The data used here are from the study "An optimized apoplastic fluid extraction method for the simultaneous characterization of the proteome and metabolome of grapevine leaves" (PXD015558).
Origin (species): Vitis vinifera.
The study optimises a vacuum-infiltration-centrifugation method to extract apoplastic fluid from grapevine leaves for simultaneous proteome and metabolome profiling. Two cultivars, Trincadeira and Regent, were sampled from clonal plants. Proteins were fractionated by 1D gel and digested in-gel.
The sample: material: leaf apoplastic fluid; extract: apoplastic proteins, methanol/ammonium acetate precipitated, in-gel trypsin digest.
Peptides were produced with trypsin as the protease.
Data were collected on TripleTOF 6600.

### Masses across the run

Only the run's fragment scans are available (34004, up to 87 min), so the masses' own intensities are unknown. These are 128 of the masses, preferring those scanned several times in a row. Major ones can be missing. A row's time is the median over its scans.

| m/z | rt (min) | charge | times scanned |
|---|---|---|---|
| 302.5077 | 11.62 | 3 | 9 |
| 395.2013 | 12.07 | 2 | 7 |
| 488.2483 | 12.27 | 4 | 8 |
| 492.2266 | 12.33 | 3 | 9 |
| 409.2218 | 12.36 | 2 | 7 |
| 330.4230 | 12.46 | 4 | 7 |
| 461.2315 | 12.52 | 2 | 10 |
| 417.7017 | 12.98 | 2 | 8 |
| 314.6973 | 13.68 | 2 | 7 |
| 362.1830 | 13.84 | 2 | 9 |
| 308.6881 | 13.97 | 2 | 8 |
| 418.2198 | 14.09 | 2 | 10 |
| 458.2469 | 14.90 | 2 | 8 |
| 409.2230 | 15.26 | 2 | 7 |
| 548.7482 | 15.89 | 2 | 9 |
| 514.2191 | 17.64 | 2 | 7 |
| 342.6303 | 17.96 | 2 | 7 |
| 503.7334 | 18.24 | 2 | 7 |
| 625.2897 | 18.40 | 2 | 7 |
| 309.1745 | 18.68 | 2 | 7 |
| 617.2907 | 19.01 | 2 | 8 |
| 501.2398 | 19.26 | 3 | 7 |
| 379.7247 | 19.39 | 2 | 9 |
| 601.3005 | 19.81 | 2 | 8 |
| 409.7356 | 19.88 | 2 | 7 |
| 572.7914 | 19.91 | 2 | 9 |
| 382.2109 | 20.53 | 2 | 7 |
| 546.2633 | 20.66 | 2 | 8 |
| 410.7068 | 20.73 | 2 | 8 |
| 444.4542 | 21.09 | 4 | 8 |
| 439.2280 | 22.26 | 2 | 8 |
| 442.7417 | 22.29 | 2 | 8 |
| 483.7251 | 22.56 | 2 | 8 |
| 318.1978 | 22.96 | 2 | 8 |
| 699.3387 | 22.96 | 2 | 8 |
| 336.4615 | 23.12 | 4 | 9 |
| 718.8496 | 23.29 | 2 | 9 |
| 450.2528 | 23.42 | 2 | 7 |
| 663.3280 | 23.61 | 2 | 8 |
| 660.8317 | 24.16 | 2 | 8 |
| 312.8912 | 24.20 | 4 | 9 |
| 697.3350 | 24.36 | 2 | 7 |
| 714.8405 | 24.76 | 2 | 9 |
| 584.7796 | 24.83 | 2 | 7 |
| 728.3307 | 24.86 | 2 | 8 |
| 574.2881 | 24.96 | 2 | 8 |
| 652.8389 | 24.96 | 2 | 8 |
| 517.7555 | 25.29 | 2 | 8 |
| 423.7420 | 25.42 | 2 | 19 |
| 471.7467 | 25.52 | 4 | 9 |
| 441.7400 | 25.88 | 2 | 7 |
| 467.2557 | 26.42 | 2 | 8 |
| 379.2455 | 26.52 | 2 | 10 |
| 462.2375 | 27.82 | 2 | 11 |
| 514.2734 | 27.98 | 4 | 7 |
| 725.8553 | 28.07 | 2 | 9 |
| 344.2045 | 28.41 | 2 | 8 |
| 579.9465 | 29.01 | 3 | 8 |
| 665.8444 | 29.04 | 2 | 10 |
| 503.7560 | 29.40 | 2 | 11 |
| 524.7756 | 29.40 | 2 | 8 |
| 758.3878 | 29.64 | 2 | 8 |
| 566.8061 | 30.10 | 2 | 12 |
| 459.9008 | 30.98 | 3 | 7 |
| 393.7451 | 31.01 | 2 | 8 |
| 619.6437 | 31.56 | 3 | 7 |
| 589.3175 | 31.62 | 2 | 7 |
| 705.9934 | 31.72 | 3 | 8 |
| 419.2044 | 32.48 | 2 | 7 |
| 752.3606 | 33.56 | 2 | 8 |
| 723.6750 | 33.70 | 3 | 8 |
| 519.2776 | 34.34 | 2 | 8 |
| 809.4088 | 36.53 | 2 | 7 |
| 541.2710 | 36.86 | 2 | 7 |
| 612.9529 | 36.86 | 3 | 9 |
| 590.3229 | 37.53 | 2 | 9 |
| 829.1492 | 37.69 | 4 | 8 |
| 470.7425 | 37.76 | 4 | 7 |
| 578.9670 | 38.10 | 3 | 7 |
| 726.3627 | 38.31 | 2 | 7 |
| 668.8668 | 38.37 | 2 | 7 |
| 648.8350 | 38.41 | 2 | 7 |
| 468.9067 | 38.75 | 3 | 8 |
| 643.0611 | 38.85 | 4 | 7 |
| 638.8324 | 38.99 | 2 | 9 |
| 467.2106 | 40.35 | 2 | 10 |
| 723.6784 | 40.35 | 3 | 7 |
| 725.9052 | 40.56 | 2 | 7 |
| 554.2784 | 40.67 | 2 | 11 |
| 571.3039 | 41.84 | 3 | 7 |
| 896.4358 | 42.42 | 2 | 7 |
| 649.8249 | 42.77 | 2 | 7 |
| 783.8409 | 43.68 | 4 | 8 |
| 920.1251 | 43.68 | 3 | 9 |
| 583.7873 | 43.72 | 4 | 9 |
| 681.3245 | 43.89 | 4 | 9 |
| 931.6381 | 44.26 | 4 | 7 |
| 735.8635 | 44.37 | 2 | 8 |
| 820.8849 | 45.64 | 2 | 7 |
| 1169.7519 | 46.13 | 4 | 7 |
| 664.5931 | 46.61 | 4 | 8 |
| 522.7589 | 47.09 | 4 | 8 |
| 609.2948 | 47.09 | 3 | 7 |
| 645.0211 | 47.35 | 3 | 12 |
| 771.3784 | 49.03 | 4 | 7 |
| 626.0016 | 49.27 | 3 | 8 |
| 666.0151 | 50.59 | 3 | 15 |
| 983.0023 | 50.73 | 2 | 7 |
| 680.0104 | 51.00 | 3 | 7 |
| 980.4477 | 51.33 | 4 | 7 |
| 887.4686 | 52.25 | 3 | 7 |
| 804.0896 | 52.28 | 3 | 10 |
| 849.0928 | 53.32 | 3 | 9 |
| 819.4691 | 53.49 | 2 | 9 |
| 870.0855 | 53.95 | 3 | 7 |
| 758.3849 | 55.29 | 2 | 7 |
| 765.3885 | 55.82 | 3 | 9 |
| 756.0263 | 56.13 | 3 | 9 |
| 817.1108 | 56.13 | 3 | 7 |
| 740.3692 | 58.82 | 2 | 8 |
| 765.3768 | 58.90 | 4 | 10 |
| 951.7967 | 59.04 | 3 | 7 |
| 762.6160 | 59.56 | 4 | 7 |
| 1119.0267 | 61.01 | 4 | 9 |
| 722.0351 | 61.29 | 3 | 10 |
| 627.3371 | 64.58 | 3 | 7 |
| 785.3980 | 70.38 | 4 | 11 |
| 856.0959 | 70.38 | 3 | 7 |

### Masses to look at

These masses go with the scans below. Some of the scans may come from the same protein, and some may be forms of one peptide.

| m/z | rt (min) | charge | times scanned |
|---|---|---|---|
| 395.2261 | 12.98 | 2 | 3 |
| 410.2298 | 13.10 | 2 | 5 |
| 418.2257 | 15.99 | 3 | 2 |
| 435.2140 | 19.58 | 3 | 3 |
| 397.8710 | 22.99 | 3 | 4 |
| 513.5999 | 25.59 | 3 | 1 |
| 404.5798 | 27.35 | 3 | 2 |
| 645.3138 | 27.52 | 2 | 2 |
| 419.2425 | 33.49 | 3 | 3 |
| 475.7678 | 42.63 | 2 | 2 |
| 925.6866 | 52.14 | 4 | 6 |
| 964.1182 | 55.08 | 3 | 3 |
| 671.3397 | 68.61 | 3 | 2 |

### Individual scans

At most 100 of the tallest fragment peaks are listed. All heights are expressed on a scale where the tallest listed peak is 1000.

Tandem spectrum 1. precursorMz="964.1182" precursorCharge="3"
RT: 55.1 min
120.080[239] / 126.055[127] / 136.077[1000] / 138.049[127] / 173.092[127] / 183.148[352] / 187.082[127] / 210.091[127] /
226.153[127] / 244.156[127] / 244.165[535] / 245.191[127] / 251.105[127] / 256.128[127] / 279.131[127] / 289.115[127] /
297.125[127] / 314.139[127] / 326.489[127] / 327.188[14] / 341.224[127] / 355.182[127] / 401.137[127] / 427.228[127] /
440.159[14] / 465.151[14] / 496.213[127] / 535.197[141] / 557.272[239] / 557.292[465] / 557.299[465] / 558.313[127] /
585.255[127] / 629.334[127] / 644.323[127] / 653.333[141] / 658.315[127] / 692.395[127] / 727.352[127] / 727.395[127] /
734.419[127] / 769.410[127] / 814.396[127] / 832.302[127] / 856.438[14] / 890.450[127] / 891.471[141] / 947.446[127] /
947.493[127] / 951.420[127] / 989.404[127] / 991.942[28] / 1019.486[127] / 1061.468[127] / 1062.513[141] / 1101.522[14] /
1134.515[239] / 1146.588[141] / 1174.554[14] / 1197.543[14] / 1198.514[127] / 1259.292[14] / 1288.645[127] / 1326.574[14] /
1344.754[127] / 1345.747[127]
Labelled peaks:
y_2	244.165
y_5	557.292
y_7	727.395
y_8	890.450
y_9	1019.486
y_10	1134.515
b_2	173.092
b_7	644.323
b_12	1197.543
y_2-18	226.153
y_6-17	653.333
y_6-17(2+)	327.188
b_9-18	814.396
immonium F	120.080
immonium Y	136.077
Shortlist:
1. TAGGPFISTSYDYDAPIDEYGLPSEPK	90%
From: Beta-galactosidase (BGAL_2, A0A438E8B8)

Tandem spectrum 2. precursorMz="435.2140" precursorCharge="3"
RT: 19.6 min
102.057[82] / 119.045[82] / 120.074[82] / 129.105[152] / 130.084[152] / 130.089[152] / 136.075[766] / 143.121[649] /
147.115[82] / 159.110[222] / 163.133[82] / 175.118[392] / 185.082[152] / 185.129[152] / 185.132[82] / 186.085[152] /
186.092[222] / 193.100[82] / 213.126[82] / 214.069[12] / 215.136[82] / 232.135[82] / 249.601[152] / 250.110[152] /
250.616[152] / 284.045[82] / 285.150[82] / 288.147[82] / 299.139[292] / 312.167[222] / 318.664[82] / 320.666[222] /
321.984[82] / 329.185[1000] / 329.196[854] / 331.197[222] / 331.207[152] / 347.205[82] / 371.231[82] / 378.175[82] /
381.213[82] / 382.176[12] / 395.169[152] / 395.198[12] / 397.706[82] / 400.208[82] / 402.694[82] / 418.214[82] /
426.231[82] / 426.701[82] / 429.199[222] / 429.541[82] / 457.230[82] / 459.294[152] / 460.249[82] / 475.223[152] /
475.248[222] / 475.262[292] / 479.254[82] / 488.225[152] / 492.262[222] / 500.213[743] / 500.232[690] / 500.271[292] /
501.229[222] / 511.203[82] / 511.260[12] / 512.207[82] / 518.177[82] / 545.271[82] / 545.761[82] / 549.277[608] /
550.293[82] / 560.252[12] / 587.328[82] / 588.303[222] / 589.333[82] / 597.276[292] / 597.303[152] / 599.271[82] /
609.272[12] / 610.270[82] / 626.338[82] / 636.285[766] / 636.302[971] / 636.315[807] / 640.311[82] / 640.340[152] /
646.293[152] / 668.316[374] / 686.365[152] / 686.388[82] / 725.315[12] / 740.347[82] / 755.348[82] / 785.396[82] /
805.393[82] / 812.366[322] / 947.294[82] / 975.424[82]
Labelled peaks:
y_1	175.118
y_2	232.135
y_3	329.196
y_4	492.262
y_5	549.277
y_6	636.315
y_6(2+)	318.664
y_8(2+)	402.694
b_2	288.147
b_3(2+)	193.100
b_4	500.232
b_4(2+)	250.616
b_5	597.276
b_5(2+)	299.139
b_6	668.316
b_7	755.348
b_7(2+)	378.175
b_8	812.366
b_9	975.424
b_9(2+)	488.225
y_3-17	312.167
y_4-17	475.223
a_6	640.311
parent-18(3+)	429.199
parent-17(3+)	429.541
immonium Y	136.075
b_4 isotope	501.229
Shortlist:
1. MRPDPASGYPGR	99%
From: Beta-xylosidase/alpha-L-arabinofuranosidase 2 (Xyl2_1, A0A438HJJ1)

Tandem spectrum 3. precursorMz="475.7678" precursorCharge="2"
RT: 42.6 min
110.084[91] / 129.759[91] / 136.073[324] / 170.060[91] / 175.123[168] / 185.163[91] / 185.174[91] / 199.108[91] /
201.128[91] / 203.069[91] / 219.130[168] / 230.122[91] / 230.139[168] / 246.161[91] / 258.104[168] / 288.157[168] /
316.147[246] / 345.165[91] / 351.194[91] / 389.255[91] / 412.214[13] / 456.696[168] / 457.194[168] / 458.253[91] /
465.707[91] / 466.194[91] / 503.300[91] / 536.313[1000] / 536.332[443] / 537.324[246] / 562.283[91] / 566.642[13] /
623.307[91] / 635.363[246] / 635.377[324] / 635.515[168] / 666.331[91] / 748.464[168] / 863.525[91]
Labelled peaks:
y_1	175.123
y_3	389.255
y_4	536.313
y_5	635.377
y_6	748.464
y_7	863.525
b_2	203.069
b_3	316.147
b_5	562.283
a_3	288.157
y_4 isotope	537.324
Shortlist:
1. SDLVFTLR	99%
From: alpha-glucosidase (VIT_10s0092g00240, F6I3H1)

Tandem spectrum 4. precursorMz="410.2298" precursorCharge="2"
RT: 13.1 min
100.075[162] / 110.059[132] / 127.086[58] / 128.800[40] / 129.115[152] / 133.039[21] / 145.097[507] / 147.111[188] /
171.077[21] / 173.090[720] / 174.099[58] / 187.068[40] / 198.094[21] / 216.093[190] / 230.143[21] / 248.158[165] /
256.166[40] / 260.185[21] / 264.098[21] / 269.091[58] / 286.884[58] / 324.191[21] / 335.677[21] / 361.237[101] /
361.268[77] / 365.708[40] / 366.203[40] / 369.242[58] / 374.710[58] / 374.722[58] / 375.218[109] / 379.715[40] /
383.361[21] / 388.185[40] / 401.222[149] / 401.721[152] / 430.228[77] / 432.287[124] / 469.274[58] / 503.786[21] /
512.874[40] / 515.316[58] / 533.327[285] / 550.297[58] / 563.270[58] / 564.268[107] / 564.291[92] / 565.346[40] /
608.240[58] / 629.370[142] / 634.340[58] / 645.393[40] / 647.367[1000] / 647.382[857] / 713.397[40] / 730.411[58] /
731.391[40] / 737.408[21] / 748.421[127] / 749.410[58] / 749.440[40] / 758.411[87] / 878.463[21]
Labelled peaks:
y_1	147.111
y_2	248.158
y_3	361.237
y_4	432.287
y_5	533.327
y_6	647.367
y_6(2+)	324.191
y_7	748.421
y_7(2+)	374.710
b_2	173.090
b_4	388.185
y_2-18	230.143
y_5-18	515.316
y_6-18	629.370
y_7-18	730.411
y_7-17	731.391
y_7-18(2+)	365.708
y_7-17(2+)	366.203
a_2	145.097
parent-18(2+)	401.222
parent-17(2+)	401.721
int. TN	216.093
Shortlist:
1. ATNTALTK	90%
From: a variant or close relative of alpha-glucosidase (VIT_10s0092g00240, F6I3H1)

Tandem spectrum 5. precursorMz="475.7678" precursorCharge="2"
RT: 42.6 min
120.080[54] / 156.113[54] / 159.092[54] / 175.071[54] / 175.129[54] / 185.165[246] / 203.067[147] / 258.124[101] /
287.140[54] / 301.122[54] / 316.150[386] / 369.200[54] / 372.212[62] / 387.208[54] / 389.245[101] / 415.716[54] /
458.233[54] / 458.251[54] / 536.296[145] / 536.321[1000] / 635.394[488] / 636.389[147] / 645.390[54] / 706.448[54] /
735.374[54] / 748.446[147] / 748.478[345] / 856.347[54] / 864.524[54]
Same precursor as scan 3 and at about the same time. Recurring here: that scan's b_2, b_3, y_3, y_4 and y_6.
Labelled peaks:
y_3	389.245
y_4	536.321
y_5	635.394
y_6	748.478
b_2	203.067
b_3	316.150
a_2	175.071
immonium F	120.080
y_5 isotope	636.389
Shortlist:
1. SDLVFTLR	99%
From: alpha-glucosidase (VIT_10s0092g00240, F6I3H1)

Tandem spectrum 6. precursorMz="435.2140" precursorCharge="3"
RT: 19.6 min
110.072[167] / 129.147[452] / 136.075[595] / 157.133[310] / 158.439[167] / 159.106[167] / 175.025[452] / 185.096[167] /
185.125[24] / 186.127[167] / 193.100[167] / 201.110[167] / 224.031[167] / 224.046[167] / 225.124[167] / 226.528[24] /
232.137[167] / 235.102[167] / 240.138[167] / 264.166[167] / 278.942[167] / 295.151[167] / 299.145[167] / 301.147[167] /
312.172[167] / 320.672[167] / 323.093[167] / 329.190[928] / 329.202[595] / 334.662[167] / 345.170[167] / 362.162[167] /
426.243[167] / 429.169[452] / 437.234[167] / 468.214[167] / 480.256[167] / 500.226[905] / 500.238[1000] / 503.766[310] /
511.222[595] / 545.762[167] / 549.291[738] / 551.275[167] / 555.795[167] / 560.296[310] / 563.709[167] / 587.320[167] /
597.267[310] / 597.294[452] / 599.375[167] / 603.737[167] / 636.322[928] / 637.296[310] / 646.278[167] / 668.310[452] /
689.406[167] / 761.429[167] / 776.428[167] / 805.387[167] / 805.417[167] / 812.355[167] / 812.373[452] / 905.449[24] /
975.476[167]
The same precursor as scan 2 and at about the same time. Shared peaks include that scan's b_3(2+), b_4, b_5(2+), b_6, b_8, y_2, y_3 and y_6.
Labelled peaks:
y_2	232.137
y_3	329.190
y_5	549.291
y_6	636.322
b_3(2+)	193.100
b_4	500.226
b_5	597.294
b_5(2+)	299.145
b_6	668.310
b_6(2+)	334.662
b_8	812.373
y_3-17	312.172
y_7-18(2+)	345.170
int. PDPAS	468.214
immonium Y	136.075
Shortlist:
1. MRPDPASGYPGR	99%
From: Beta-xylosidase/alpha-L-arabinofuranosidase 2 (Xyl2_1, A0A438HJJ1)

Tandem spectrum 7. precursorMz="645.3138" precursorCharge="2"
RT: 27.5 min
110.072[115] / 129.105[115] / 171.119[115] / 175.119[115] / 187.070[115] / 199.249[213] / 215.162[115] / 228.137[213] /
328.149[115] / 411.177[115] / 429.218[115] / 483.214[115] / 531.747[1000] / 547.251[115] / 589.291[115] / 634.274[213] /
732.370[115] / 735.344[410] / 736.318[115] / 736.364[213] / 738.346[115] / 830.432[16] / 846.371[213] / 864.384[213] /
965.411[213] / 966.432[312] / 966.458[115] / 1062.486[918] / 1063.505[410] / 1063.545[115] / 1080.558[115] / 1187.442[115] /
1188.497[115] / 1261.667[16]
Labelled peaks: -
Shortlist: no reliable match

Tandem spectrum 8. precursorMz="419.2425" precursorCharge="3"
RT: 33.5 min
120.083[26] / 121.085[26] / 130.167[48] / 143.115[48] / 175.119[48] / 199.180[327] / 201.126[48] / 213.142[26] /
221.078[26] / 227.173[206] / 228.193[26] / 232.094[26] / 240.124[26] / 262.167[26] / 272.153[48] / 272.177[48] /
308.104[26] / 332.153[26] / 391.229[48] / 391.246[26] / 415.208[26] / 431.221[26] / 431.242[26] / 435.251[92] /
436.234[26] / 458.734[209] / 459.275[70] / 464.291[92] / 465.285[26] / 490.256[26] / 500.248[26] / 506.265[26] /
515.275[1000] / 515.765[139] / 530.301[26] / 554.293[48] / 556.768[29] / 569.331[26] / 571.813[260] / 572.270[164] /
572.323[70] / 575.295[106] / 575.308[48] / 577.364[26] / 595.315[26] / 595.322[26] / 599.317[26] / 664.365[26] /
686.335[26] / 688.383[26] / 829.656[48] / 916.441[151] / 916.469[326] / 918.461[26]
Labelled peaks:
y_1	175.119
y_2	272.177
y_3	435.251
y_7(2+)	415.208
y_8	916.469
y_8(2+)	458.734
y_9(2+)	515.275
y_10(2+)	571.813
b_2	227.173
y_9-18(2+)	506.265
a_2	199.180
int. IS	201.126
int. SGS	232.094
y_10(2+) isotope	572.323
Shortlist:
1. ILISGSIHYPR	99%
From: Beta-galactosidase (BGAL_2, A0A438E8B8)

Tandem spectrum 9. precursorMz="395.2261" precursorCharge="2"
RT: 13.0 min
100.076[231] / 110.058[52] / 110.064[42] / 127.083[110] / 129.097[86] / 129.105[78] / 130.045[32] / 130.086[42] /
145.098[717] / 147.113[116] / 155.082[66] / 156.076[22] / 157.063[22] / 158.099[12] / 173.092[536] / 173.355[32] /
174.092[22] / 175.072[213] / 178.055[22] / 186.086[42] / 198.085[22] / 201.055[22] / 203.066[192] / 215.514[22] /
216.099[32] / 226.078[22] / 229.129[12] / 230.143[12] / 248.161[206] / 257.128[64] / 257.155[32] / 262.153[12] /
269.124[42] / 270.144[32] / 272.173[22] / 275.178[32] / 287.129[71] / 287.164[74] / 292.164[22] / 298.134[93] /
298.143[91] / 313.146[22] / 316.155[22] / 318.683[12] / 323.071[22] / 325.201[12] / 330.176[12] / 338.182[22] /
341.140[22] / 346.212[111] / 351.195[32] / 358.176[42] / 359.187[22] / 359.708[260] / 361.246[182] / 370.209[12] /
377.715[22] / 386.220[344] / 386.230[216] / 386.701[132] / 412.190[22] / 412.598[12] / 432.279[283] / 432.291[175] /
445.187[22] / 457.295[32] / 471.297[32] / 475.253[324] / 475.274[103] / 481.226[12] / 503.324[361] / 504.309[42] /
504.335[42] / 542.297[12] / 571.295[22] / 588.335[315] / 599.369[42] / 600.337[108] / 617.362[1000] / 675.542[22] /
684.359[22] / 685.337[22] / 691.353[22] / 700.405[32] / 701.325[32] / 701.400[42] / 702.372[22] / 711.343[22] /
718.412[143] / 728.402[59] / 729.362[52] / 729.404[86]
Labelled peaks:
y_1	147.113
y_2	248.161
y_3	361.246
y_4	432.279
y_5	503.324
y_6	617.362
y_7	718.412
y_7(2+)	359.708
b_2	173.092
b_4	358.176
b_6	542.297
y_1-18	129.105
y_1-17	130.086
y_6-17	600.337
y_7-18	700.405
y_7-17(2+)	351.195
b_2-18	155.082
b_3-18	269.124
a_2	145.098
a_4	330.176
parent-18(2+)	386.220
int. NA	186.086
int. TN-18	198.085
int. TN	216.099
int. NAA	257.128
int. NAAL	370.209
y_5 isotope	504.335
Shortlist:
1. ATNAALTK	99%
From: alpha-glucosidase (VIT_10s0092g00240, F6I3H1)

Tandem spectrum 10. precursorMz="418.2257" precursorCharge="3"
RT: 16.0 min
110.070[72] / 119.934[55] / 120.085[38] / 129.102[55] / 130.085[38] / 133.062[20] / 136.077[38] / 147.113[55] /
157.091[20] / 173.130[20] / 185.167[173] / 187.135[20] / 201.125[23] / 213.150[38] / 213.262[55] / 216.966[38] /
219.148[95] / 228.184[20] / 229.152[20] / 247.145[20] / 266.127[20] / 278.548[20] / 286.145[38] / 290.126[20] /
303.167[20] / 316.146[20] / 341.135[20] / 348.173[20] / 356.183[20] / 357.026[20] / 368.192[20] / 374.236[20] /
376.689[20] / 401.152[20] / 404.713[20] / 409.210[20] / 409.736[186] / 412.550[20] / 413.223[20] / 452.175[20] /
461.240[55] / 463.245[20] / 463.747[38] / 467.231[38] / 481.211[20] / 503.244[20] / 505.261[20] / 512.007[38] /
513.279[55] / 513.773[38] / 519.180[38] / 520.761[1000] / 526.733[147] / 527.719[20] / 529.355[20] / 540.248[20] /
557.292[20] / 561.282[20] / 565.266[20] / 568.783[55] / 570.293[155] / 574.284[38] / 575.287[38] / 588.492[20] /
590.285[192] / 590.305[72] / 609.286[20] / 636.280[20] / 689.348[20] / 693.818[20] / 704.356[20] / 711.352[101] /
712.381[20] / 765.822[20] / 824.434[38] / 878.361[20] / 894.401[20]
Labelled peaks:
y_1	147.113
y_5	574.284
y_6	711.352
y_6(2+)	356.183
y_7	824.434
y_8(2+)	463.245
y_9(2+)	520.761
y_10(2+)	570.293
b_8(2+)	461.240
y_1-18	129.102
y_1-17	130.085
y_10-18(2+)	561.282
a_2	185.167
parent-17(3+)	412.550
int. HQ	266.127
int. VDT	316.146
int. DTLH	467.231
immonium H	110.070
Shortlist:
1. LVDTLHQNGQK	99%
From: alpha-glucosidase (VIT_10s0092g00240, F6I3H1)

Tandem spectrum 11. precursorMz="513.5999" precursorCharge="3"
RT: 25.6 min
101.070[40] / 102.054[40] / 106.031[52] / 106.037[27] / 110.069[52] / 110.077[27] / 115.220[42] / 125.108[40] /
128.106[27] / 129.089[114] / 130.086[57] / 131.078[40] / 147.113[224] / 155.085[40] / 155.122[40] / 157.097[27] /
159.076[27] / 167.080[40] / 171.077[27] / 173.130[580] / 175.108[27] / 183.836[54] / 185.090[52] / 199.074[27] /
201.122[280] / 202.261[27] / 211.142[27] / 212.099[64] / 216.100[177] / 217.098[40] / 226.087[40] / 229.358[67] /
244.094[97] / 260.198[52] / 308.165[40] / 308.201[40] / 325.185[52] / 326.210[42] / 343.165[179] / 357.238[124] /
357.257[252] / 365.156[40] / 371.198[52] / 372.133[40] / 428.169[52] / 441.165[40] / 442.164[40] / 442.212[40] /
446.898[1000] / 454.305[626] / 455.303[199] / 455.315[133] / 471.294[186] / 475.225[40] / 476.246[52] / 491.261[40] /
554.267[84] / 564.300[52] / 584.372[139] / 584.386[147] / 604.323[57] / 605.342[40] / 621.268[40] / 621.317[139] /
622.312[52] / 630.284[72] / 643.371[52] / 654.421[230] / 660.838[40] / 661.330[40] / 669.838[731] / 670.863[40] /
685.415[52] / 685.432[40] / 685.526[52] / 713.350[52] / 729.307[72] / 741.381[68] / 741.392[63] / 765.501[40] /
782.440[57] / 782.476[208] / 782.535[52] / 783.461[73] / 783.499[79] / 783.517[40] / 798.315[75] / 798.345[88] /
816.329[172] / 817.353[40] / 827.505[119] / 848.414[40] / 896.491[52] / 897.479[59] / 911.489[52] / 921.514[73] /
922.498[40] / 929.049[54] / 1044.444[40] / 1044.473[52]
Labelled peaks:
y_1	147.113
y_4	491.261
y_5	604.323
y_6	741.392
y_6(2+)	371.198
y_8	911.489
y_10(2+)	564.300
y_11(2+)	621.317
y_12(2+)	669.838
y_12(3+)	446.898
y_13(2+)	713.350
b_2	201.122
y_1-17	130.086
y_12-18(2+)	660.838
y_12-17(2+)	661.330
a_2	173.130
immonium E	102.054
immonium H	110.069
Shortlist:
1. LSPNTDGIHIENTK	99%
From: Polygalacturonase (VitviT2T_006246, A0ABY9BX40)

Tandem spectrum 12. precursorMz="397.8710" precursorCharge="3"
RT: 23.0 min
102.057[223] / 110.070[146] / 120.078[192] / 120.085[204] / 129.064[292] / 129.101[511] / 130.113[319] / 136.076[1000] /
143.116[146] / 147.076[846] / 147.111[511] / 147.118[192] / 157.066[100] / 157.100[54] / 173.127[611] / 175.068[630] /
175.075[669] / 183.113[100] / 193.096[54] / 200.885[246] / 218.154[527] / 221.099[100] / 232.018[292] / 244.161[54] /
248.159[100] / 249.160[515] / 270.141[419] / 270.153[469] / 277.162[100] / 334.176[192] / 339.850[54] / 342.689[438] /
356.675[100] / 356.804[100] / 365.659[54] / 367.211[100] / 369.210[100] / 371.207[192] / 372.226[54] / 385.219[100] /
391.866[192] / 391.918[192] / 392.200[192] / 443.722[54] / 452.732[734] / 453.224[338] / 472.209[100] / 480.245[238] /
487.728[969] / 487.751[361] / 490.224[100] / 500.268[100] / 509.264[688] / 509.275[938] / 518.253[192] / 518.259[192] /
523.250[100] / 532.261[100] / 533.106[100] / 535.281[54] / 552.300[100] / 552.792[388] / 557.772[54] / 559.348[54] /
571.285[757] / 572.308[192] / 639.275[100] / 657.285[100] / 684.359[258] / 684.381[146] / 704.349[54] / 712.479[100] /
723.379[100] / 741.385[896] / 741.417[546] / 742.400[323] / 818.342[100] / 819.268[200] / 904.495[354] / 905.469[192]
Labelled peaks:
y_1	147.111
y_2	248.159
y_3	385.219
y_5	571.285
y_6	684.359
y_6(2+)	342.689
y_7	741.385
y_7(2+)	371.207
y_8(2+)	452.732
y_9(2+)	509.275
y_9(3+)	339.850
y_10(2+)	552.792
b_2	175.068
b_10(2+)	523.250
y_1-18	129.101
y_3-18	367.211
y_6-17(2+)	334.176
y_7-18	723.379
y_8-18(2+)	443.722
y_9-18(2+)	500.268
b_2-18	157.066
b_3-18	270.141
b_5-18	490.224
a_2	147.076
parent-18(3+)	391.866
parent-17(3+)	392.200
immonium E	102.057
immonium H	110.070
immonium Y	136.076
y_7 isotope	742.400
Shortlist:
1. SSLYGLGEHTK	99%
From: alpha-glucosidase (VIT_10s0092g00240, F6I3H1)

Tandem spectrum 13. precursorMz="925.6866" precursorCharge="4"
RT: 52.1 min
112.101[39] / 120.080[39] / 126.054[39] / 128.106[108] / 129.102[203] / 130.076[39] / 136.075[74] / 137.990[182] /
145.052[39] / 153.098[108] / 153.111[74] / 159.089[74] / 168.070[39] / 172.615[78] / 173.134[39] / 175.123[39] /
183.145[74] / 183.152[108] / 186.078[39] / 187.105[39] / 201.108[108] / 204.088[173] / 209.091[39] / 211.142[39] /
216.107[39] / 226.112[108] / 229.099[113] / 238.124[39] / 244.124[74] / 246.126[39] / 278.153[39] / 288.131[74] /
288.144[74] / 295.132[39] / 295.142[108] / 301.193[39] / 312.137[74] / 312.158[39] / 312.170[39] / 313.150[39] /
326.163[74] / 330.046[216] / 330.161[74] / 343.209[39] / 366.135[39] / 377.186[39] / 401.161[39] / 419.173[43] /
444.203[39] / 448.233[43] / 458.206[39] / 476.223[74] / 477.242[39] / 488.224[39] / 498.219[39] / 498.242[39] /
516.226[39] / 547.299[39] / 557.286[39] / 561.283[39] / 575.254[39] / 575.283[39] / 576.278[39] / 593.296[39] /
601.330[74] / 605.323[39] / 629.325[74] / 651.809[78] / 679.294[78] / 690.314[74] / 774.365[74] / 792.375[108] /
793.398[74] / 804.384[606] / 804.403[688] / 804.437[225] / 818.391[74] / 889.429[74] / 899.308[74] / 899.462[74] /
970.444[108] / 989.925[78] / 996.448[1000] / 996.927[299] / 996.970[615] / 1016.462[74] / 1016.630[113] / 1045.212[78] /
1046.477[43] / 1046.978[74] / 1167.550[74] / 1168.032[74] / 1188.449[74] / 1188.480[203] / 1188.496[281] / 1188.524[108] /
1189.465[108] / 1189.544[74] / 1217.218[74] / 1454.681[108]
Labelled peaks:
y_1	175.123
y_8	804.403
y_10	1016.462
y_18(2+)	996.448
y_21(2+)	1167.550
y_26(2+)	1454.681
b_2	211.142
b_5	629.325
b_6	792.375
b_7	889.429
y_3-17	312.170
y_4-17(2+)	238.124
y_7-17	690.314
b_6-18	774.365
a_2	183.152
int. PQS-18	295.142
int. PQS	313.150
int. MTW-18	401.161
int. MTW	419.173
int. PMTW	516.226
int. WYPQ	575.254
int. PQSYV	575.283
int. PMTWY	679.294
immonium Y	136.075
immonium W	159.089
y_21(2+) isotope	1168.032
Shortlist:
1. LPMTWYPQSYVDKVPMTNMNMRPDPASGYPGR	90%
From: Beta-xylosidase/alpha-L-arabinofuranosidase 2 (Xyl2_1, A0A438HJJ1)

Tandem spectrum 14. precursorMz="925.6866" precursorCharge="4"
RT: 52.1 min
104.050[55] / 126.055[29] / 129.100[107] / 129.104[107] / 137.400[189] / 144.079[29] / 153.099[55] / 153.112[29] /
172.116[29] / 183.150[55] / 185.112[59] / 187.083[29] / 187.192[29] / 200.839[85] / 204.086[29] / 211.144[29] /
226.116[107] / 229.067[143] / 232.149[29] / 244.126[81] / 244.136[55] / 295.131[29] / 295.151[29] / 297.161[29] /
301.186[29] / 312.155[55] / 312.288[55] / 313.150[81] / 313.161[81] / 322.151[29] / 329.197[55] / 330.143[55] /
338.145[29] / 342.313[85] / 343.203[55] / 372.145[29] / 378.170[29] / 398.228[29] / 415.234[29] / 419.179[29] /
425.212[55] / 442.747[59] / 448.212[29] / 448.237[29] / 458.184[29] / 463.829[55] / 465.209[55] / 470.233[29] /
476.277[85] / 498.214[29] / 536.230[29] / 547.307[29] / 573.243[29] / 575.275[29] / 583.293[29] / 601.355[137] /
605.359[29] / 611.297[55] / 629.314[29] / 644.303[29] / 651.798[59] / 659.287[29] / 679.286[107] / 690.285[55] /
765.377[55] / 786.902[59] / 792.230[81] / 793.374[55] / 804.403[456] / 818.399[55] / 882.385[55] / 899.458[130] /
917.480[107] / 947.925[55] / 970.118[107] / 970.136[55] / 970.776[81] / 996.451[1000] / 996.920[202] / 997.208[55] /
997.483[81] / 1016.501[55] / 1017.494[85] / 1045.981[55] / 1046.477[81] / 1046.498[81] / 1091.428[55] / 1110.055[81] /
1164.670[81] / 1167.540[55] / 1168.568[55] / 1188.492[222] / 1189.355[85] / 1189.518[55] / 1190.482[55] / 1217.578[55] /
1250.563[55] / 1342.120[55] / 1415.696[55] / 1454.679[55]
The same precursor as scan 13 and at about the same time. Recurring here: scan 13's b_2, b_5, y_8, y_18(2+), y_21(2+) and y_26(2+).
Labelled peaks:
y_2	232.149
y_3	329.197
y_8	804.403
y_10	1016.501
y_16(2+)	882.385
y_17(2+)	947.925
y_18(2+)	996.451
y_19(2+)	1045.981
y_20(2+)	1110.055
y_21(2+)	1167.540
y_24(2+)	1342.120
y_26(2+)	1454.679
y_26(3+)	970.118
b_2	211.144
b_5	629.314
b_8	1017.494
b_4-18	425.212
b_5-18	611.297
b_10-17	1250.563
a_2	183.150
int. PQS	313.150
int. VDK	343.203
int. YVD	378.170
int. MTW	419.179
int. PMTWY	679.286
immonium M	104.050
y_19(2+) isotope	1046.477
y_19(2+) isotope	1046.498
Shortlist:
1. LPMTWYPQSYVDKVPMTNMNMRPDPASGYPGR	90%
From: Beta-xylosidase/alpha-L-arabinofuranosidase 2 (Xyl2_1, A0A438HJJ1)

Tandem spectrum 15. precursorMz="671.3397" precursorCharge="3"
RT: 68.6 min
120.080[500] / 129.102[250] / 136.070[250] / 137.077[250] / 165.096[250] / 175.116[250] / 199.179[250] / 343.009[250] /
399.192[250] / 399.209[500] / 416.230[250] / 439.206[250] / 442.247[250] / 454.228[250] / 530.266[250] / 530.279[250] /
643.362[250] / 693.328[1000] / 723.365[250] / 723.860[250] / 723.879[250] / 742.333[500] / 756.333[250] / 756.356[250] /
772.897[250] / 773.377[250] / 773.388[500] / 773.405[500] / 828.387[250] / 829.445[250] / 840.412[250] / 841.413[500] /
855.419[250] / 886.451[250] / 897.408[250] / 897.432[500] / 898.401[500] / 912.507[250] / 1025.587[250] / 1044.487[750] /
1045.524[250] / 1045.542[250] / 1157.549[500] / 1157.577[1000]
Labelled peaks:
y_1	175.116
y_4	416.230
y_5	530.266
y_6	693.328
y_7	840.412
y_8	897.432
y_9	1044.487
y_10	1157.577
b_9	756.356
b_10	855.419
y_4-17	399.192
b_6-18	439.206
immonium F	120.080
Shortlist:
1. EAGGAAIADVIFGFYNPSGR	90%
From: Beta-xylosidase/alpha-L-arabinofuranosidase 2 (Xyl2_1, A0A438HJJ1)

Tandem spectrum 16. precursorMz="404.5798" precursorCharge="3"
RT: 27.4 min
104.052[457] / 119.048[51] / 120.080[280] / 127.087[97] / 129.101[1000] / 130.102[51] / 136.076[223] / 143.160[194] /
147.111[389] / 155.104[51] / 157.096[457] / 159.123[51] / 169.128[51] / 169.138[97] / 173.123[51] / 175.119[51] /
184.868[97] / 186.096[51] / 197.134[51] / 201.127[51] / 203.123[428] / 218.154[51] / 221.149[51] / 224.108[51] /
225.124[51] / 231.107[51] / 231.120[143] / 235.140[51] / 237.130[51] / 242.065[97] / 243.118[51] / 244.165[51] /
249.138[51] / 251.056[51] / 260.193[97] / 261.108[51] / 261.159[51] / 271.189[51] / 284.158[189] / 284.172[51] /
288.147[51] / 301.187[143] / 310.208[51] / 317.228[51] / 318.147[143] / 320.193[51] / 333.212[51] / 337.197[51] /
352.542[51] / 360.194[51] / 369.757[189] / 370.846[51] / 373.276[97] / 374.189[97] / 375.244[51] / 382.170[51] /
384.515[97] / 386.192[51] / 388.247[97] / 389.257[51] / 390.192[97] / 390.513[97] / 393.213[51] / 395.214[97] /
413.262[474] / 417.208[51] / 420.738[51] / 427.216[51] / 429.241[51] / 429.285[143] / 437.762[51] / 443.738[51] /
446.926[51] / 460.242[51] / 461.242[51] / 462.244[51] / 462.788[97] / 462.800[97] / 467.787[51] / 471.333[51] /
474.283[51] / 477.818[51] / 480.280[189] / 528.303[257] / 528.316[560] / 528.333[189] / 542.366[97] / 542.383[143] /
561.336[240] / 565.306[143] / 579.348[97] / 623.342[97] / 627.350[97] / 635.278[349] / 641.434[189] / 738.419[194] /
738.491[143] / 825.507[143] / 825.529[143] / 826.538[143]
Labelled peaks:
y_1	147.111
y_3	301.187
y_4	429.285
y_5	542.366
y_6	641.434
y_7	738.491
y_7(2+)	369.757
y_8	825.529
y_8(2+)	413.262
y_9(2+)	462.800
y_10(2+)	528.316
b_2	157.096
b_3	288.147
y_3-17	284.158
a_2	129.101
int. PVL	310.208
int. MVS	318.147
immonium M	104.052
a_2 isotope	130.102
y_8 isotope	826.538
Shortlist:
1. GVMVSPVLKPGK	99%
From: a variant or close relative of alpha-glucosidase (VIT_10s0092g00240, F6I3H1)

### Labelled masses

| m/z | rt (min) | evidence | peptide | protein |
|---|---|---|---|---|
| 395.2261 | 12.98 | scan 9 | ATNAALTK | alpha-glucosidase (F6I3H1) |
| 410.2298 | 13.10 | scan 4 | ATNTALTK | a variant or close relative of alpha-glucosidase (F6I3H1) |
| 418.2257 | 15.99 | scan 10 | LVDTLHQNGQK | alpha-glucosidase (F6I3H1) |
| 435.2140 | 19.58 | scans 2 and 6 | MRPDPASGYPGR | Beta-xylosidase/alpha-L-arabinofuranosidase 2 (A0A438HJJ1) |
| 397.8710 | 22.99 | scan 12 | SSLYGLGEHTK | alpha-glucosidase (F6I3H1) |
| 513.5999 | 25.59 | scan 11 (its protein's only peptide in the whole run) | LSPNTDGIHIENTK | Polygalacturonase (A0ABY9BX40) (rests on one peptide) |
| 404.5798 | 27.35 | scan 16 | GVMVSPVLKPGK | a variant or close relative of alpha-glucosidase (F6I3H1) |
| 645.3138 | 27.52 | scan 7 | unlabelled | - |
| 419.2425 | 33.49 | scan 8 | ILISGSIHYPR | Beta-galactosidase (A0A438E8B8) |
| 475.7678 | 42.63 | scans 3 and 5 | SDLVFTLR | alpha-glucosidase (F6I3H1) |
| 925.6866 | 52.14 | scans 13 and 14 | LPMTWYPQSYVDKVPMTNMNMRPDPASGYPGR | Beta-xylosidase/alpha-L-arabinofuranosidase 2 (A0A438HJJ1) |
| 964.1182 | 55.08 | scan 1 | TAGGPFISTSYDYDAPIDEYGLPSEPK | Beta-galactosidase (A0A438E8B8) |
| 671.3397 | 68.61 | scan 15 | EAGGAAIADVIFGFYNPSGR | Beta-xylosidase/alpha-L-arabinofuranosidase 2 (A0A438HJJ1) |

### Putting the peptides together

- Scans 1 and 8: 2 peptides of Beta-galactosidase (BGAL_2, A0A438E8B8). These scans cover residues 100-110 and 360-386 of its 895 residues.
- Scans 2, 6, 13, 14 and 15: 3 peptides of Beta-xylosidase/alpha-L-arabinofuranosidase 2 (Xyl2_1, A0A438HJJ1). These scans cover residues 568-619 of its 774 residues.
- Scans 3, 4, 5, 9, 10, 12 and 16: 6 peptides of alpha-glucosidase (VIT_10s0092g00240, F6I3H1) or of its close relatives.